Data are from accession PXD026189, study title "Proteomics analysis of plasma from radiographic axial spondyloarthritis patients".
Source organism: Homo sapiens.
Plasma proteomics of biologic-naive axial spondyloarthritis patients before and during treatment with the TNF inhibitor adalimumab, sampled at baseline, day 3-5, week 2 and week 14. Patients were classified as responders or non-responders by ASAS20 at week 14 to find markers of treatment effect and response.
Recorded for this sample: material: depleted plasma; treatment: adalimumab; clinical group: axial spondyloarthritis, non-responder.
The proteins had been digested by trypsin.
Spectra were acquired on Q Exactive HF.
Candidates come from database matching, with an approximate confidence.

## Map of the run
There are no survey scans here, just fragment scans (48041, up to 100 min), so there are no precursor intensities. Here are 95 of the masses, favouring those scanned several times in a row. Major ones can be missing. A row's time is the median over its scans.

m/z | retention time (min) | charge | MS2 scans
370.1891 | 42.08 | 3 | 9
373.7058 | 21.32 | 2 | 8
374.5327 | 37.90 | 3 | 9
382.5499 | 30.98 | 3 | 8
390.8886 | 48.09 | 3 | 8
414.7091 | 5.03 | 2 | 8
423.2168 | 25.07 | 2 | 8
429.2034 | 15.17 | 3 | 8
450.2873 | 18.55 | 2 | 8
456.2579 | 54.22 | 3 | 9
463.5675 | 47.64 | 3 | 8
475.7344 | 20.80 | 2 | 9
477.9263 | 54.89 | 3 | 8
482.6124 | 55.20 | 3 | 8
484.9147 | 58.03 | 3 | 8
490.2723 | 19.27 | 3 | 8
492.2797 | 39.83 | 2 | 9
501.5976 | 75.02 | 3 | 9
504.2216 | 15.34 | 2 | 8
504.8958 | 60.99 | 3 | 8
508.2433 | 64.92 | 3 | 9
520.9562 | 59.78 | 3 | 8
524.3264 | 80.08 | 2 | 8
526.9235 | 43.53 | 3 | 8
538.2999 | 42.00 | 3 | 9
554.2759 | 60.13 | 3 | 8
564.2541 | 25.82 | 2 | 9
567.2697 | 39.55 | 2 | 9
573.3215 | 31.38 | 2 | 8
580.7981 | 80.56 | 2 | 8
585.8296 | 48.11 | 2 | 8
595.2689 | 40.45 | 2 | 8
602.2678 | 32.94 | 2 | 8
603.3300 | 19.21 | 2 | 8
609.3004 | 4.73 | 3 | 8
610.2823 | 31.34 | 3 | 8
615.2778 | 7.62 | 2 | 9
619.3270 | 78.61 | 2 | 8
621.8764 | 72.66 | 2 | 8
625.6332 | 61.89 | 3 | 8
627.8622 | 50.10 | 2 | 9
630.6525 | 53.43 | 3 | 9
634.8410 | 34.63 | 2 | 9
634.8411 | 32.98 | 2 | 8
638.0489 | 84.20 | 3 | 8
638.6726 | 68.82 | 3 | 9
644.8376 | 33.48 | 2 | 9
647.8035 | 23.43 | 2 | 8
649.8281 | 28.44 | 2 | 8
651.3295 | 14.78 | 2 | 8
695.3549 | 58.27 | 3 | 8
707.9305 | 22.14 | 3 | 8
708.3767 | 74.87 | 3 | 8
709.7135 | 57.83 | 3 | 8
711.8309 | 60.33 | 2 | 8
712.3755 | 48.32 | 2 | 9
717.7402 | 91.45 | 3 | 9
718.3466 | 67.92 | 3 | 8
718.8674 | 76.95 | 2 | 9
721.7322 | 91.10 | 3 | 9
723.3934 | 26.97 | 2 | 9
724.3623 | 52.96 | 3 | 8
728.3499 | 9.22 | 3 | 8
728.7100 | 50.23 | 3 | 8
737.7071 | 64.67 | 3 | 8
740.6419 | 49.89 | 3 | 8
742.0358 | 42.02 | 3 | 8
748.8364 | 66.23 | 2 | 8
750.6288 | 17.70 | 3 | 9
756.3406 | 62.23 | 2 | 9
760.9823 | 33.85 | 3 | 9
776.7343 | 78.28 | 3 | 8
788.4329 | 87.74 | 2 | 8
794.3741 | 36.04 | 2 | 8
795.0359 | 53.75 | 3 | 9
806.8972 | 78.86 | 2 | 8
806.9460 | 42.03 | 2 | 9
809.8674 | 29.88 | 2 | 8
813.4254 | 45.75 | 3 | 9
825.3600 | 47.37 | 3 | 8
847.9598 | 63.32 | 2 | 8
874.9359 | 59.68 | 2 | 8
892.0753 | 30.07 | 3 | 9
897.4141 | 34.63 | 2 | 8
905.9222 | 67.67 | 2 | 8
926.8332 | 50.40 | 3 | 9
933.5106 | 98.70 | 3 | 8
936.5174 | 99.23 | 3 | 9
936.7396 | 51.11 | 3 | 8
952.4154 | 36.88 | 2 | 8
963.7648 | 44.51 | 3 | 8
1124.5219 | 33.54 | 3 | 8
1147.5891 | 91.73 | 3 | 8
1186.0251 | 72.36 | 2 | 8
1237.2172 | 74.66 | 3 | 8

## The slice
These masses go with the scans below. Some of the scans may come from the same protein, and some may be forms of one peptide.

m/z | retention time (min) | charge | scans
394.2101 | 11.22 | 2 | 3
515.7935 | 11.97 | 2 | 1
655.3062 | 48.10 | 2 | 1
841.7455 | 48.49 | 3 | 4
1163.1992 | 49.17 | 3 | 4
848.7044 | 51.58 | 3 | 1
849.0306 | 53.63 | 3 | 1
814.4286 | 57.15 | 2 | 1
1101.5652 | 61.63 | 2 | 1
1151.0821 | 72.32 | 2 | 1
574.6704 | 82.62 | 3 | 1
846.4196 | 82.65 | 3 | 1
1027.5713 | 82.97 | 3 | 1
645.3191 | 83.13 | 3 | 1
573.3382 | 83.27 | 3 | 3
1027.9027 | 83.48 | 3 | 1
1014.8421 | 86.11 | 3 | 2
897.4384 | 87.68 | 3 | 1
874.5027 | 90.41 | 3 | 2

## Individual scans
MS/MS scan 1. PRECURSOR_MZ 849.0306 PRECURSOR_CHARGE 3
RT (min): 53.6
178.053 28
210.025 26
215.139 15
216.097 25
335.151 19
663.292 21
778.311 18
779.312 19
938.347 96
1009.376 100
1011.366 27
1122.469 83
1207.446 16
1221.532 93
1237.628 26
Assignment: SQC(+57.02)TYSNPEGTVVLAC(+57.02)DQAQ(+0.98)C(+57.02)R (tentative) / SQC(+57.02)TYSNPEGTVVLAC(+57.02)DQ(+0.98)AQC(+57.02)R (speculative)
From: Carboxypeptidase N subunit 2 (CPN2, P22792)
Ions assigned for the first candidate: 1009.376 = y8; 938.347 = y7; 1221.532 = y10; 1122.469 = y9; 216.097 = b2; 663.292 = y5; 335.151 = y2; 779.312 = y6 iso1; 778.311 = y6; 1207.446 = b11-H2O

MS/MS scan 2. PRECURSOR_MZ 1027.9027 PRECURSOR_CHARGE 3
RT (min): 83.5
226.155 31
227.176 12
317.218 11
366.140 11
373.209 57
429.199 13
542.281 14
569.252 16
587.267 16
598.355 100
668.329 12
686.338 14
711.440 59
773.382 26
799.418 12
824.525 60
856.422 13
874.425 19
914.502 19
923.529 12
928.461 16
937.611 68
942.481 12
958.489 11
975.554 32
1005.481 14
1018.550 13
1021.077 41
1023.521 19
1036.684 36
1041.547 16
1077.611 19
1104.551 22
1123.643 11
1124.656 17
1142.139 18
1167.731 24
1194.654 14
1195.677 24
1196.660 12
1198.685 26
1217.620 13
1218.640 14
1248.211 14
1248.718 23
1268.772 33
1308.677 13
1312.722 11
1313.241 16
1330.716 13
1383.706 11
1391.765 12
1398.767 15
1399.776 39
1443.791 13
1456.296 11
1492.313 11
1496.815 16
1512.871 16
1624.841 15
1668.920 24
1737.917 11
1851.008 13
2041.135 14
Assignment: VAEGTQ(+0.98)VLELPFKGDDITMVLILPKPEK (firm)
From: Antithrombin-III (SERPINC1, P01008)
Ions assigned: 598.355 = y5; 937.611 = y8; 824.525 = y7; 711.440 = y6; 373.209 = y3; 1021.077 = y18++; 1036.684 = y9; 1268.772 = y11; 226.155 = int. PK; 1198.685 = y21++; 1167.731 = y10; 1668.920 = y15; 1248.718 = y22++ iso1; 1077.611 = y19++; 1023.521 = b19++; 1142.139 = y20++; 1041.547 = b10; 928.461 = b9; 569.252 = b6-H2O; 587.267 = b6; 2041.135 = y18; 686.338 = b7; 1248.211 = y22++; 799.418 = b8; 1391.765 = y25++; 668.329 = b7-H2O; 227.176 = int. LI; 1312.722 = y23++; 1456.296 = y26++

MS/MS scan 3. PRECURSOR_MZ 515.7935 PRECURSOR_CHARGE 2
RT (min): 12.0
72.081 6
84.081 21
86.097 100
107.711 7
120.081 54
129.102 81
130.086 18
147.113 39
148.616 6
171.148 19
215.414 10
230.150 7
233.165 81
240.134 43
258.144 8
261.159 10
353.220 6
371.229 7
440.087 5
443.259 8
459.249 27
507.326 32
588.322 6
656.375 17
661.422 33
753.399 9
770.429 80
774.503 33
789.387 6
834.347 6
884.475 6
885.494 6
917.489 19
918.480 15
Assignment: IFNGRPAQK (firm)
From: Mannan-binding lectin serine protease 1 (MASP1, P48740)
Ions assigned: 86.097 = imm L/I; 129.102 = y1-H2O; 233.165 = a2; 770.429 = y7; 120.081 = imm F; 147.113 = y1; 459.249 = y8++; 84.081 = imm K-NH3; 917.489 = y8; 130.086 = y1-NH3; 656.375 = y6; 261.159 = b2; 753.399 = y7-NH3; 443.259 = y4; 258.144 = y2-NH3; 588.322 = b5; 884.475 = b8

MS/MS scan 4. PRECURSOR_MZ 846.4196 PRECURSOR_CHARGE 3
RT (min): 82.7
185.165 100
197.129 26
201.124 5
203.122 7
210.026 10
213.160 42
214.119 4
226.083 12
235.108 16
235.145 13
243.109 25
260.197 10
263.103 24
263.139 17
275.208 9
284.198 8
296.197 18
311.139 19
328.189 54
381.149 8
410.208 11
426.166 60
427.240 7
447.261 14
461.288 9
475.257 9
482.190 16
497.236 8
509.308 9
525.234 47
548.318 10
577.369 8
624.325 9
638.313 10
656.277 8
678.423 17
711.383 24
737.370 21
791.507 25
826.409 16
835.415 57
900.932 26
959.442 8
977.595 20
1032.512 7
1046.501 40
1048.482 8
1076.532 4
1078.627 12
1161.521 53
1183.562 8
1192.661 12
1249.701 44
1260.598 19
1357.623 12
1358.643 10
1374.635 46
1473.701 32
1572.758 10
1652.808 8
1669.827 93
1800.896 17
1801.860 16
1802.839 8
Assignment: LVDFYVMPVVNVDGYDYSWKK (firm)
From: Carboxypeptidase B2 (CPB2, Q96IY4)
Ions assigned: 185.165 = a2; 1669.827 = y14; 426.166 = int. DFY; 835.415 = y14++; 328.189 = b3; 1161.521 = y9; 525.234 = int. VDFY; 1374.635 = y11; 213.160 = b2; 1046.501 = y8; 1473.701 = y12; 197.129 = int. PV; 900.932 = y15++; 711.383 = y5; 263.103 = int. DF; 1260.598 = y10; 311.139 = int. FY; 296.197 = int. PVV; 263.139 = int. YV; 235.108 = int. DF-CO; 826.409 = y6; 447.261 = a4; 235.145 = int. YV-CO; 1357.623 = y11-NH3; 410.208 = int. FYV; 638.313 = b5; 548.318 = y4; 1572.758 = y13; 509.308 = int. PVVNV; 275.208 = y2; 475.257 = b4; 461.288 = y3; 1652.808 = y14-NH3; 427.240 = int. VMPV; 214.119 = int. VN

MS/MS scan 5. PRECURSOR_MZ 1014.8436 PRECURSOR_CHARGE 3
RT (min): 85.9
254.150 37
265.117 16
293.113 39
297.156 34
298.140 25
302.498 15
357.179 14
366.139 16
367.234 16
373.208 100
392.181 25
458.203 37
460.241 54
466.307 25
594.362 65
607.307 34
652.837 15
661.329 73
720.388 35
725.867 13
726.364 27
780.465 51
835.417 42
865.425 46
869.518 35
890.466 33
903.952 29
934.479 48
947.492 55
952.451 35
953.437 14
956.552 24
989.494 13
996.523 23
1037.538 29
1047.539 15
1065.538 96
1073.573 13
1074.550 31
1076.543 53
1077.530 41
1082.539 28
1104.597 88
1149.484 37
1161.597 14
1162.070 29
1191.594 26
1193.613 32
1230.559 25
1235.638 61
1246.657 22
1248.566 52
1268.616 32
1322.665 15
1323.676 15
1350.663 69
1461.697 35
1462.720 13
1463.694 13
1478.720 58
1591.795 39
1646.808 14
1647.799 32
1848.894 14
Assignment: FRIEDGFSLKEQ(+0.98)LQDMGLVDLFSPEK (tentative) / FRIEDGFSLKEQLQDMGLVDLFSPEK picked at isotope +1 (speculative)
From: Antithrombin-III (SERPINC1, P01008)
Ions assigned for the first candidate: 373.208 = y3; 1065.538 = b9; 1104.597 = y10; 661.329 = b5; 1350.663 = y12; 1235.638 = y11; 1478.720 = y13; 460.241 = y4; 934.479 = y8; 865.425 = b7; 835.417 = y7; 1591.795 = y14; 952.451 = b8; 1461.697 = y13-NH3; 720.388 = y6; 607.307 = y5; 1193.613 = b10; 1037.538 = y18-NH3++; 1162.070 = b20++; 726.364 = b12++; 1191.594 = y21++; 1047.539 = b9-H2O; 652.837 = b11-H2O++; 1323.676 = b11 iso1; 1322.665 = b11; 357.179 = int. LQD; 989.494 = y17++

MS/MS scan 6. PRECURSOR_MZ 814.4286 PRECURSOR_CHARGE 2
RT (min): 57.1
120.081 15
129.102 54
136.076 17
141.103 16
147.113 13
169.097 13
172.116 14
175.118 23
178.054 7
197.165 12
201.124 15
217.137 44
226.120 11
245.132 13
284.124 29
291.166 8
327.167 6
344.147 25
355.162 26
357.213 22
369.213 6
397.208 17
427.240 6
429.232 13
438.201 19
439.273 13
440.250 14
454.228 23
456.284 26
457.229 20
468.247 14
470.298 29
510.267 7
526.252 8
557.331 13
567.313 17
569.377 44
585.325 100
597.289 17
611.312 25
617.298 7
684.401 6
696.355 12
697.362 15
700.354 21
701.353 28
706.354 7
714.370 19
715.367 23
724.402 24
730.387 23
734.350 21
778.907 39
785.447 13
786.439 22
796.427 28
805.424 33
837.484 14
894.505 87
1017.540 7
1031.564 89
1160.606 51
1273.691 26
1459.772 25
Assignment: APGELEHGLITFSTR (firm)
From: Mannan-binding lectin serine protease 1 (MASP1, P48740)
Ions assigned: 1031.564 = y9; 894.505 = y8; 1160.606 = y10; 778.907 = y14++; 805.424 = precursor-H2O++; 284.124 = int. PGE; 1273.691 = y11; 355.162 = b4; 1459.772 = y13; 611.312 = y5; 724.402 = y6; 175.118 = y1; 730.387 = y13++; 734.350 = b7; 397.208 = int. PGEL; 597.289 = b6; 141.103 = a2; 120.081 = imm F; 837.484 = y7; 468.247 = b5; 440.250 = a5; 169.097 = b2; 226.120 = b3; 526.252 = int. PGELE; 706.354 = a7; 1017.540 = b10; 510.267 = y4; 327.167 = a4

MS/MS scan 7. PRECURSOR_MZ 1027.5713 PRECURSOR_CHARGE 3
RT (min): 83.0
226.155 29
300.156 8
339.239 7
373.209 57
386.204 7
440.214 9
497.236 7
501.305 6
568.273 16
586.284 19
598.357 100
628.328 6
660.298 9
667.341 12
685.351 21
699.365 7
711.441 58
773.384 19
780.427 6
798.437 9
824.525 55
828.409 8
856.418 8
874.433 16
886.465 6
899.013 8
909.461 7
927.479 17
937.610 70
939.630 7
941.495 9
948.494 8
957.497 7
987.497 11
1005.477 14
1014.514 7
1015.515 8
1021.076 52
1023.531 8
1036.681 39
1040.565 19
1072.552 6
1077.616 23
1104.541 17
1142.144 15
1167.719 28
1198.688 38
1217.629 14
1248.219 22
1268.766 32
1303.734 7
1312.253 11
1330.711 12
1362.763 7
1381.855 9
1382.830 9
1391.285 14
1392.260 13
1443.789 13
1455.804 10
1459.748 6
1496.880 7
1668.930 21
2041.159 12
Against scan 2, this peptide measures about 0.99 Da lighter. Recurring here: scan 2's y11, y15, y18, y18++, y19++, y20++, y21++ and y22++. Shifted by that mass: scan 2's b6 to 586.284, b7 to 685.351, b8 to 798.437, b9 to 927.479, b10 to 1040.565.
Assignment: VAEGTQVLELPFKGDDITMVLILPKPEK (firm)
From: Antithrombin-III (SERPINC1, P01008)
Ions assigned: 598.357 = y5; 937.610 = y8; 711.441 = y6; 373.209 = y3; 824.525 = y7; 1021.076 = y18++; 1036.681 = y9; 1198.688 = y21++; 1268.766 = y11; 226.155 = int. PK; 1167.719 = y10; 1077.616 = y19++; 1248.219 = y22++; 685.351 = b7; 1668.930 = y15; 1040.565 = b10; 586.284 = b6; 927.479 = b9; 568.273 = b6-H2O; 1142.144 = y20++; 1391.285 = y25++; 667.341 = b7-H2O; 2041.159 = y18; 1312.253 = y23++; 1455.804 = y26++; 798.437 = b8; 1381.855 = y12; 660.298 = int. PFKGDD; 440.214 = b5-H2O; 300.156 = b3; 1023.531 = b10-NH3; 948.494 = b18-H2O++; 899.013 = y16++; 909.461 = b9-H2O; 1014.514 = b19-NH3++; 1303.734 = y23-NH3++; 1362.763 = y24++; 339.239 = int. LPK; 1496.880 = y13; 957.497 = b18++; 386.204 = int. GTQV; 1072.552 = b20++; 501.305 = y4; 780.427 = b8-H2O

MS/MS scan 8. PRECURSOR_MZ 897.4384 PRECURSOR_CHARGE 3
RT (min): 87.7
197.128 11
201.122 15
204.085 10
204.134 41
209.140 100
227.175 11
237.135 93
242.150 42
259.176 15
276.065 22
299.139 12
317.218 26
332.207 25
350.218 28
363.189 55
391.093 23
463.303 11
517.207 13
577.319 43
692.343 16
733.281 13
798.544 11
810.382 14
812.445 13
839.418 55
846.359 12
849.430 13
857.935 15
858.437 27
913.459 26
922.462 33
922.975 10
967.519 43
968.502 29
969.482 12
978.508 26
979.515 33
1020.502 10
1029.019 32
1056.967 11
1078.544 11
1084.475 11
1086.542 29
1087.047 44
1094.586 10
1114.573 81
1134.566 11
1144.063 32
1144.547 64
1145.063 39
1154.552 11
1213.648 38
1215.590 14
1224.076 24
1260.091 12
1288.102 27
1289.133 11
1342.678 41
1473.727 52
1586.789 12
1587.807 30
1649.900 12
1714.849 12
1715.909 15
Assignment: LGAC(+57.02)N(+0.98)DTLQQLMEVFKFDTISEK picked at isotope +2 (good)
From: Antithrombin-III (SERPINC1, P01008)
Ions assigned: 1114.573 = y9; 839.418 = y7; 363.189 = y3; 1473.727 = y12; 1087.047 = y18++ iso1; 967.519 = y8; 577.319 = y5; 242.150 = b3; 1342.678 = y11; 1213.648 = y10; 1144.063 = y19++; 1029.019 = y17++; 1086.542 = y18++; 858.437 = y14++ iso1; 1288.102 = y22++; 978.508 = y16++; 913.459 = y15-NH3++; 1224.076 = y20++; 391.093 = int. C(+57.02)N(+0.98)D; 276.065 = int. C(+57.02)N(+0.98); 692.343 = y6; 201.122 = int. IS; 857.935 = y14++; 1215.590 = b11; 733.281 = b7; 517.207 = b5; 849.430 = y14-NH3++; 1586.789 = y13; 1714.849 = y14; 846.359 = b8; 1154.552 = b20-H2O++; 1084.475 = b10-H2O; 1020.502 = y17-NH3++

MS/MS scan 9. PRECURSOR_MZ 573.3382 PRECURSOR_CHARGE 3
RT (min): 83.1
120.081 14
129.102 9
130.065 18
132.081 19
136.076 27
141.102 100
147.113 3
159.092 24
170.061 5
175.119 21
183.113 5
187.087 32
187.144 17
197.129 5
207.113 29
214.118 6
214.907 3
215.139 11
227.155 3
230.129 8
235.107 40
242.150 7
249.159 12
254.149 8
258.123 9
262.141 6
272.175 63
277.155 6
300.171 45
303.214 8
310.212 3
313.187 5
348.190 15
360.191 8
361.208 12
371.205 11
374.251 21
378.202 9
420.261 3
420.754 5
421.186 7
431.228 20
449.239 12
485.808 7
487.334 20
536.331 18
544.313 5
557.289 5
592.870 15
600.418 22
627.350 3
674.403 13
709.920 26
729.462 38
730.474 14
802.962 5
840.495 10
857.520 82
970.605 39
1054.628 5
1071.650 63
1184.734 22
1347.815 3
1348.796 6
Assignment: LWAYLTIQELLAKR (firm)
From: Inter-alpha-trypsin inhibitor heavy chain H1 (ITIH1, P19827)
Ions assigned: 857.520 = y7; 272.175 = a2; 1071.650 = y9; 300.171 = b2; 235.107 = int. AY; 970.605 = y8; 729.462 = y6; 207.113 = int. AY-CO; 136.076 = imm Y; 709.920 = y12++; 159.092 = imm W; 1184.734 = y10; 600.418 = y5; 374.251 = y3; 175.119 = y1; 487.334 = y4; 536.331 = y9++; 187.144 = int. LT-CO; 592.870 = y10++; 348.190 = int. AYL; 674.403 = y11++; 249.159 = int. YL-CO; 449.239 = int. AYLT; 371.205 = b3; 215.139 = int. LT; 840.495 = y7-NH3; 258.123 = int. WA; 378.202 = int. YLT; 230.129 = int. WA-CO; 360.191 = int. YLT-H2O; 303.214 = y2; 242.150 = int. IQ; 421.186 = int. WAY; 485.808 = y8++; 277.155 = int. YL; 197.129 = int. LT-H2O; 420.754 = y7-NH3++; 802.962 = y13++; 1054.628 = y9-NH3; 420.261 = y7-H2O++

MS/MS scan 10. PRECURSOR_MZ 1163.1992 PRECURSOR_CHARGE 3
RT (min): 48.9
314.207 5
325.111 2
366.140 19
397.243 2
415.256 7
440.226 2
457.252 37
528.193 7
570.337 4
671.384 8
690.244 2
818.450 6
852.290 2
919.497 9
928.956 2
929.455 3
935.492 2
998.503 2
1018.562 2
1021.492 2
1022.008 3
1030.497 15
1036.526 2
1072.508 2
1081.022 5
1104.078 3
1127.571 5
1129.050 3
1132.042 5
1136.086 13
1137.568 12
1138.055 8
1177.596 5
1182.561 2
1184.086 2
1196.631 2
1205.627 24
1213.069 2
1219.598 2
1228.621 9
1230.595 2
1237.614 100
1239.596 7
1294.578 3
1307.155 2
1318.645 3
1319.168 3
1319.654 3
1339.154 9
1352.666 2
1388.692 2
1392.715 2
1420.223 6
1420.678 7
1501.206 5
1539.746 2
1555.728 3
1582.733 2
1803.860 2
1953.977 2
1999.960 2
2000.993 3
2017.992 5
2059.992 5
Assignment: TEHM(+15.99)SSSSENTSTPSSNAKRQNQLHPSSAQSR (speculative) / QDFDYTN(+0.98)EYRLTITALGEKLNDYWNEM(+15.99)K (speculative) / QDFDYTNEYRLTITALGEKLNDYWNEM(+15.99)K picked at isotope +1 (speculative)
Ions assigned for the first candidate: 1239.596 = y23-H2O++; 998.503 = y18++; 1352.666 = y12

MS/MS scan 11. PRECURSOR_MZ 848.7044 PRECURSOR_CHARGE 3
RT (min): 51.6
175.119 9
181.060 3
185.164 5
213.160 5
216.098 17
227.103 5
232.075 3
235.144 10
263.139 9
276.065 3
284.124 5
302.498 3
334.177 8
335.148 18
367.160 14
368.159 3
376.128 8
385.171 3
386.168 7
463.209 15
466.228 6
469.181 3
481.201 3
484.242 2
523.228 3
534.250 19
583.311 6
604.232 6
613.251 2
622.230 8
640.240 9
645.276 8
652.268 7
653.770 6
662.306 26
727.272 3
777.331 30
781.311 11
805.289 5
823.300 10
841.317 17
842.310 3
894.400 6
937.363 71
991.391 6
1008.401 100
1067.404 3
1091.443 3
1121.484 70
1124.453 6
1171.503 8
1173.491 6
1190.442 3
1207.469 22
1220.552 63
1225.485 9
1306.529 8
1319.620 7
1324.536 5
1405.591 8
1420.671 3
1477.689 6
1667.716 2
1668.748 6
Assignment: SQC(+57.02)TYSNPEGTVVLAC(+57.02)DQAQC(+57.02)R (firm)
From: Carboxypeptidase N subunit 2 (CPN2, P22792)
Ions assigned: 1008.401 = y8; 937.363 = y7; 1121.484 = y9; 1220.552 = y10; 777.331 = y6; 662.306 = y5; 1207.469 = b11-H2O; 534.250 = y4; 335.148 = y2; 841.317 = b7; 216.098 = b2; 463.209 = y3; 823.300 = b7-H2O; 640.240 = b5; 1225.485 = b11; 175.119 = y1; 645.276 = y5-NH3; 376.128 = b3; 1306.529 = b12-H2O; 622.230 = b5-H2O; 1319.620 = y11; 583.311 = int. PEGTVV; 1477.689 = y13; 284.124 = int. PEG; 227.103 = int. PE; 185.164 = int. VL-CO; 213.160 = int. VL; 469.181 = y7++; 727.272 = b6; 385.171 = int. PEGT; 276.065 = int. C(+57.02)D; 1067.404 = b9; 1420.671 = y12; 232.075 = int. AC(+57.02); 484.242 = int. PEGTV

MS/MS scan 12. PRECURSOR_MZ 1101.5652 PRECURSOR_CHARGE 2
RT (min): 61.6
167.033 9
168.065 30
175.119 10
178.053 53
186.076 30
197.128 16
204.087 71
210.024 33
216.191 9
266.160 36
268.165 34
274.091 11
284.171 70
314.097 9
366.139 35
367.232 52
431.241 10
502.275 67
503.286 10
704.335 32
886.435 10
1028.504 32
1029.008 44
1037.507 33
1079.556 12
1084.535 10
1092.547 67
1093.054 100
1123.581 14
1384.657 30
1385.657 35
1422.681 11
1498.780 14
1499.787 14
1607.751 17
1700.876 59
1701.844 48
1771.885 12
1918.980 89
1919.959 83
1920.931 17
Assignment: LPGIVAEGRDDLYVSDAFHK (good)
From: Antithrombin-III (SERPINC1, P01008)
Ions assigned: 1093.054 = precursor-NH3++; 1918.980 = b18; 284.171 = y2; 502.275 = y4; 1092.547 = precursor-H2O++; 1700.876 = b16; 367.232 = int. PGIV; 1029.008 = b19++ iso1; 266.160 = y2-H2O; 268.165 = b3; 704.335 = y6; 1028.504 = b19++; 1499.787 = b14 iso1; 1123.581 = b11; 1498.780 = b14; 1079.556 = y9; 1771.885 = b17; 431.241 = y3; 886.435 = b17++

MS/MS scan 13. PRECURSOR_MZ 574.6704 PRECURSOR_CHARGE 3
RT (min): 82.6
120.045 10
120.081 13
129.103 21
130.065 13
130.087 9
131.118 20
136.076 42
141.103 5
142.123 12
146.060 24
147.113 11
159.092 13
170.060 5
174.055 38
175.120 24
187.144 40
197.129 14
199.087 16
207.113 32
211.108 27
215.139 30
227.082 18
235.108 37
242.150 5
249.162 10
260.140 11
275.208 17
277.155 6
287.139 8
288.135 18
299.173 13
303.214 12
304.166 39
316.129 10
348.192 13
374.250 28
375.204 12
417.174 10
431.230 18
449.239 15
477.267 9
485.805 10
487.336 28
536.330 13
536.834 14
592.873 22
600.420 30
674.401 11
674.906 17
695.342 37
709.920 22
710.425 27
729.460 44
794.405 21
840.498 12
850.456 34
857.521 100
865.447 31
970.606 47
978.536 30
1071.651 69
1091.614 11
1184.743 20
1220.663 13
Compared with scan 9, the neutral mass is about 4.00 Da heavier. Recurring here: scan 9's y8, y8++, y9, y9++, y10, y10++, y11++ and y12++. Shifted by that mass: scan 9's b2 to 304.166, b3 to 375.204.
Assignment: LW(+3.99)AYLTIQELLAKR (good)
From: Inter-alpha-trypsin inhibitor heavy chain H1 (ITIH1, P19827)
Ions assigned: 857.521 = y7; 1071.651 = y9; 970.606 = y8; 729.460 = y6; 136.076 = imm Y; 187.144 = int. LT-CO; 304.166 = b2; 235.108 = int. AY; 207.113 = int. AY-CO; 600.420 = y5; 215.139 = int. LT; 374.250 = y3; 487.336 = y4; 710.425 = y12++ iso1; 175.120 = y1; 592.873 = y10++; 709.920 = y12++; 1184.743 = y10; 674.906 = y11++ iso1; 449.239 = int. AYLT; 536.834 = y9++ iso1; 197.129 = int. LT-H2O; 159.092 = imm W; 536.330 = y9++; 348.192 = int. AYL; 375.204 = b3; 303.214 = y2; 840.498 = y7-NH3; 674.401 = y11++; 249.162 = int. YL-CO; 485.805 = y8++; 277.155 = int. YL; 242.150 = int. IQ

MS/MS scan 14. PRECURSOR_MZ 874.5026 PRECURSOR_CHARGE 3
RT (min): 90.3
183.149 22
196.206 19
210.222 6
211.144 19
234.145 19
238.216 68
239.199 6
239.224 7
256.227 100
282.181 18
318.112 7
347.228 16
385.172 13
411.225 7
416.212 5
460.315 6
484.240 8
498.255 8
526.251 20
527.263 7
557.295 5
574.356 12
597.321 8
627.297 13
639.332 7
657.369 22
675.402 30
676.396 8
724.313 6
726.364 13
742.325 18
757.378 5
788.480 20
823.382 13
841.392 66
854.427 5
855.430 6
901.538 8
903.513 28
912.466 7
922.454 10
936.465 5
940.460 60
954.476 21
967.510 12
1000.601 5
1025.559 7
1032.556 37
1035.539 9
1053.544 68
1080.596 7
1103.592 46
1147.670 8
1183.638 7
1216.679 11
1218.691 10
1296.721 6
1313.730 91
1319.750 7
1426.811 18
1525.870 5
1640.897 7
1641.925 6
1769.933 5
Assignment: ANRPFLVFIREVPLNTIIFM(+15.99)GR picked at isotope +2 (tentative)
From: Antithrombin-III (SERPINC1, P01008), if the peptide is right
Ions assigned: 526.251 = y4; 967.510 = y8; 639.332 = y5; 1080.596 = y9

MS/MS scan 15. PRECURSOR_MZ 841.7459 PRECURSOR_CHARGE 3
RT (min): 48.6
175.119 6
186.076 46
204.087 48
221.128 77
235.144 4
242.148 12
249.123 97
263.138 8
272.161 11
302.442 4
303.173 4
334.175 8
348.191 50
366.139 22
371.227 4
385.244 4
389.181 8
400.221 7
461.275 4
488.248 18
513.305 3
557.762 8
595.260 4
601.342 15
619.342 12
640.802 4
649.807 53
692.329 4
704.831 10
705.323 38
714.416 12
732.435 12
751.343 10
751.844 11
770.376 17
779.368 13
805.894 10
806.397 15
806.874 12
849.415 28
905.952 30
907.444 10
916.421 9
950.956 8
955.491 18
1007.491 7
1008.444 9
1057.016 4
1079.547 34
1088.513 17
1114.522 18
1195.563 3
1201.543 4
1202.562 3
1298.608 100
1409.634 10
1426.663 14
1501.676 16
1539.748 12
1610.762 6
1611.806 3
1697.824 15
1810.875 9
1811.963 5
Assignment: TFVLSALQPSPTHSSSNTQR, carrying O-linked sugar of composition HexNAc1Hex1 (+365.132 Da) at an undetermined site (good)
From: Inter-alpha-trypsin inhibitor heavy chain H1 (ITIH1, P19827)
Ions assigned: 1298.608 = y12; 249.123 = b2; 221.128 = a2; 649.807 = y12++; 348.191 = b3; 204.087 = HexNAc oxonium; 186.076 = HexNAc-H2O oxonium; 705.323 = y13-NH3++; 1079.547 = Y0++; 905.952 = y17++; 849.415 = y16++; 366.139 = HexHexNAc oxonium; 1114.522 = y10; 955.491 = y18++; 770.376 = y14++; 806.397 = y15++ iso1; 1697.824 = y16; 601.342 = b6-H2O; 1426.663 = y13; 779.368 = y7; 242.148 = int. LQ; 619.342 = b6; 1539.748 = y14; 732.435 = b7; 714.416 = b7-H2O; 272.161 = int. LSA; 1409.634 = y13-NH3; 704.831 = y13-H2O++; 805.894 = y15++; 916.421 = y8; 1810.875 = y17; 557.762 = y10++; 400.221 = int. SALQ; 175.119 = y1; 1610.762 = y15; 640.802 = y12-H2O++; 461.275 = b4; 1201.543 = y11; 371.227 = int. VLSA; 303.173 = y2; 385.244 = int. LSAL; 692.329 = y6

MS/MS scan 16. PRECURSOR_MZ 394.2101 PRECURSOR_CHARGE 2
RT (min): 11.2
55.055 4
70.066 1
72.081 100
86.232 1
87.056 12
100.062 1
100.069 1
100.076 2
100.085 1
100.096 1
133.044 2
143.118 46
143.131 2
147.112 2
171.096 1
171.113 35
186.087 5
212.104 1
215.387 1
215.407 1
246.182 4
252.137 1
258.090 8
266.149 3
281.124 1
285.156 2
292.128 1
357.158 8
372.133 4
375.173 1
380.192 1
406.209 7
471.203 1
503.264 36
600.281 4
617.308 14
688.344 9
Assignment: VANPC(+57.02)VK (firm)
From: Antithrombin-III (SERPINC1, P01008)
Ions assigned: 72.081 = imm V; 143.118 = a2; 503.264 = y4; 171.113 = b2; 617.308 = y5; 87.056 = imm N; 688.344 = y6; 258.090 = int. PC(+57.02); 357.158 = int. PC(+57.02)V; 406.209 = y3; 186.087 = int. AN; 372.133 = int. NPC(+57.02); 600.281 = y5-NH3; 246.182 = y2; 285.156 = b3; 147.112 = y1; 133.044 = imm C(cam); 471.203 = int. NPC(+57.02)V; 252.137 = y4++; 212.104 = int. NP; 70.066 = imm P

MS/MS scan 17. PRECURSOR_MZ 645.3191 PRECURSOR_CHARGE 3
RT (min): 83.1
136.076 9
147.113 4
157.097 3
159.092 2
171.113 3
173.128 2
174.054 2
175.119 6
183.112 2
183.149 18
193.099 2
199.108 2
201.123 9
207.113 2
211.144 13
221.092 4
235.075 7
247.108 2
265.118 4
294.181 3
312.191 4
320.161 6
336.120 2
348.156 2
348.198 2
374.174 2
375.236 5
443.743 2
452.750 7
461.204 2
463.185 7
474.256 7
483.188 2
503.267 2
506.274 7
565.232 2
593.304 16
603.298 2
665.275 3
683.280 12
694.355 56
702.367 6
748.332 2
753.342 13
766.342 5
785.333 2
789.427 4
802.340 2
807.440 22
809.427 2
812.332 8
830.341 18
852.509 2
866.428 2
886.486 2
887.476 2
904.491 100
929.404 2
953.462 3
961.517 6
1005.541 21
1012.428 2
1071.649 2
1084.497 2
Assignment: M(+15.99)SLDYGFVTPLTSMSIR (firm)
From: Inter-alpha-trypsin inhibitor heavy chain H1 (ITIH1, P19827)
Ions assigned: 904.491 = y8; 694.355 = y6; 807.440 = y7; 1005.541 = y9; 830.341 = b7; 183.149 = int. PL-CO; 593.304 = y5; 211.144 = int. PL; 683.280 = b6; 201.123 = int. SL; 136.076 = imm Y; 812.332 = b7-H2O; 506.274 = y4; 463.185 = b4; 235.075 = b2; 452.750 = y8++; 320.161 = a3; 175.119 = y1; 766.342 = b7-CH4SO; 375.236 = y3; 789.427 = y7-H2O; 221.092 = int. YG; 312.191 = int. TPL; 294.181 = int. TPL-H2O; 171.113 = int. TP-CO; 802.340 = a7; 929.404 = b8; 443.743 = y8-H2O++; 336.120 = int. DYG; 199.108 = int. TP; 348.156 = b3; 183.112 = int. SL-H2O; 173.128 = int. SL-CO; 193.099 = int. YG-CO; 886.486 = y8-H2O; 887.476 = y8-NH3; 503.267 = y9++; 483.188 = int. DYGF

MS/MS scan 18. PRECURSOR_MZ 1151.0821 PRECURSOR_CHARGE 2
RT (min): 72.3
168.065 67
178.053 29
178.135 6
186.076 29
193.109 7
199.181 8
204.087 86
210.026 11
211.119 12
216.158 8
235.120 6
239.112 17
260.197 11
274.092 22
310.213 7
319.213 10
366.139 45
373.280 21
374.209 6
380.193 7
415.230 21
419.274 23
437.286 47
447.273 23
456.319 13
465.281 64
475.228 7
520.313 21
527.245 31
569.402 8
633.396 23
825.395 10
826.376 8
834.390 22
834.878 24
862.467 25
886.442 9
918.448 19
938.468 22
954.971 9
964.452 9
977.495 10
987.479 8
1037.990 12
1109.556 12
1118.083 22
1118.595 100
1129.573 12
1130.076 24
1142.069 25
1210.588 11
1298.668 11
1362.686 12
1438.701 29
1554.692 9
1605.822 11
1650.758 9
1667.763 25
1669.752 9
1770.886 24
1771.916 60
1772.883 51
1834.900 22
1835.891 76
Assignment: IITHPNFN(+0.98)GNTLDNDIM(+15.99)LIK picked at isotope +1 (fair) / IITHPN(+0.98)FNGNTLDNDIM(+15.99)LIK picked at isotope +1 (speculative)
From: Trypsin (P00761, Sus scrofa), a common contaminant
Ions assigned for the first candidate: 1835.891 = y16; 465.281 = b4; 437.286 = a4; 1438.701 = b13; 1667.763 = b15; 862.467 = y7; 1142.069 = precursor-NH3++; 633.396 = y5; 447.273 = b4-H2O; 938.468 = b8; 834.390 = b15++; 373.280 = y3; 520.313 = y4; 918.448 = y16++; 456.319 = y4-CH4SO; 1109.556 = b10; 1362.686 = y12; 260.197 = y2; 1210.588 = b11; 977.495 = y8; 825.395 = b15-H2O++; 964.452 = b17++; 886.442 = y16-CH4SO++; 1650.758 = b15-NH3; 569.402 = y5-CH4SO; 199.181 = a2; 310.213 = b3-H2O; 374.209 = int. IM(+15.99)L

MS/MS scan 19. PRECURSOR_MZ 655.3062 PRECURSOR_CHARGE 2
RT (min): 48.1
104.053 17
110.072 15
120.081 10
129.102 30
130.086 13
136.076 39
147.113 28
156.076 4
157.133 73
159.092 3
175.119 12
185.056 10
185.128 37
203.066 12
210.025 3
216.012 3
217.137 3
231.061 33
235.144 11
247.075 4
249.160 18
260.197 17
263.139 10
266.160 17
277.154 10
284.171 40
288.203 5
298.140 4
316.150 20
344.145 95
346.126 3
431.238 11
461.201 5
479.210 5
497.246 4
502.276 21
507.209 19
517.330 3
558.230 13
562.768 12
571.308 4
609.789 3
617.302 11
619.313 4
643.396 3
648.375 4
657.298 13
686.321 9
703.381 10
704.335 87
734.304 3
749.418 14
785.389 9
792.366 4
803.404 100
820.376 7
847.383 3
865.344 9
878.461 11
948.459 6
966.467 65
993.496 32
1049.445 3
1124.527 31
Against scan 12, this peptide measures about 892.52 Da lighter. Shared peaks include that scan's y2, y3, y4 and y6. Shifted by that mass: that scan's b11 to 231.061 (b2 here).
Assignment: DDLYVSDAFHK (firm)
From: Antithrombin-III (SERPINC1, P01008)
Ions assigned: 803.404 = y7; 344.145 = b3; 704.335 = y6; 966.467 = y8; 284.171 = y2; 136.076 = imm Y; 231.061 = b2; 129.102 = y1-H2O; 147.113 = y1; 502.276 = y4; 316.150 = a3; 507.209 = b4; 249.160 = int. LY-CO; 266.160 = y2-H2O; 110.072 = imm H; 130.086 = y1-NH3; 203.066 = a2; 235.144 = int. YV-CO; 617.302 = y5; 431.238 = y3; 263.139 = int. YV; 277.154 = int. LY; 120.081 = imm F; 686.321 = y6-H2O; 785.389 = y7-H2O; 948.459 = y8-H2O; 479.210 = a4

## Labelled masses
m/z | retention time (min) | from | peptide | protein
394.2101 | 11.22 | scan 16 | VANPC(+57.02)VK | SERPINC1
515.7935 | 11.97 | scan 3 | IFNGRPAQK | MASP1
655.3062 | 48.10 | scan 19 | DDLYVSDAFHK | SERPINC1
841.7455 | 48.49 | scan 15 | TFVLSALQPSPTHSSSNTQR with O-linked sugar of composition HexNAc1Hex1 (+365.132 Da) (unlocalised) | ITIH1
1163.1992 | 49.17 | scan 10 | TEHM(+15.99)SSSSENTSTPSSNAKRQNQLHPSSAQSR (only a guess) | -
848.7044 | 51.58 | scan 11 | SQC(+57.02)TYSNPEGTVVLAC(+57.02)DQAQC(+57.02)R | CPN2
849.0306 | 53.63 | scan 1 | SQC(+57.02)TYSNPEGTVVLAC(+57.02)DQAQ(+0.98)C(+57.02)R (site uncertain) | CPN2
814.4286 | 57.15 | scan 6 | APGELEHGLITFSTR | MASP1
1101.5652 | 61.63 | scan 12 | LPGIVAEGRDDLYVSDAFHK | SERPINC1
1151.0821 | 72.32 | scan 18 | IITHPNFN(+0.98)GNTLDNDIM(+15.99)LIK picked at isotope +1 (uncertain) | Trypsin (P00761) of Sus scrofa, a contaminant
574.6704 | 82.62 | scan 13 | LW(+3.99)AYLTIQELLAKR | ITIH1
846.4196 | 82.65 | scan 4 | LVDFYVMPVVNVDGYDYSWKK | CPB2
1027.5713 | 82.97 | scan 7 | VAEGTQVLELPFKGDDITMVLILPKPEK | SERPINC1
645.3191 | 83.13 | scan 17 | M(+15.99)SLDYGFVTPLTSMSIR | ITIH1
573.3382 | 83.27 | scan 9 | LWAYLTIQELLAKR | ITIH1
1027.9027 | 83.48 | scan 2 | VAEGTQ(+0.98)VLELPFKGDDITMVLILPKPEK | SERPINC1
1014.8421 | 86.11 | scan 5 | FRIEDGFSLKEQ(+0.98)LQDMGLVDLFSPEK (uncertain) | SERPINC1
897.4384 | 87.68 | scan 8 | LGAC(+57.02)N(+0.98)DTLQQLMEVFKFDTISEK picked at isotope +2 | SERPINC1
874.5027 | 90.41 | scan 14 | ANRPFLVFIREVPLNTIIFM(+15.99)GR picked at isotope +2 (only a guess) | SERPINC1, if the peptide is right

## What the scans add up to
- Scans 2, 5, 7, 8, 12, 16 and 19: 6 peptides of Antithrombin-III (SERPINC1, P01008). These scans cover residues 124-146, 295-322, 355-380, 383-402 and 458-464 of its 464 residues. Scan 14 may belong here too.
- Scans 3 and 6: 2 peptides of Mannan-binding lectin serine protease 1 (MASP1, P48740). These scans cover residues 369-383 and 449-457 of its 699 residues.
- Scans 9, 13, 15 and 17: 3 peptides of Inter-alpha-trypsin inhibitor heavy chain H1 (ITIH1, P19827). These scans cover residues 565-578, 596-612 and 642-661 of its 911 residues.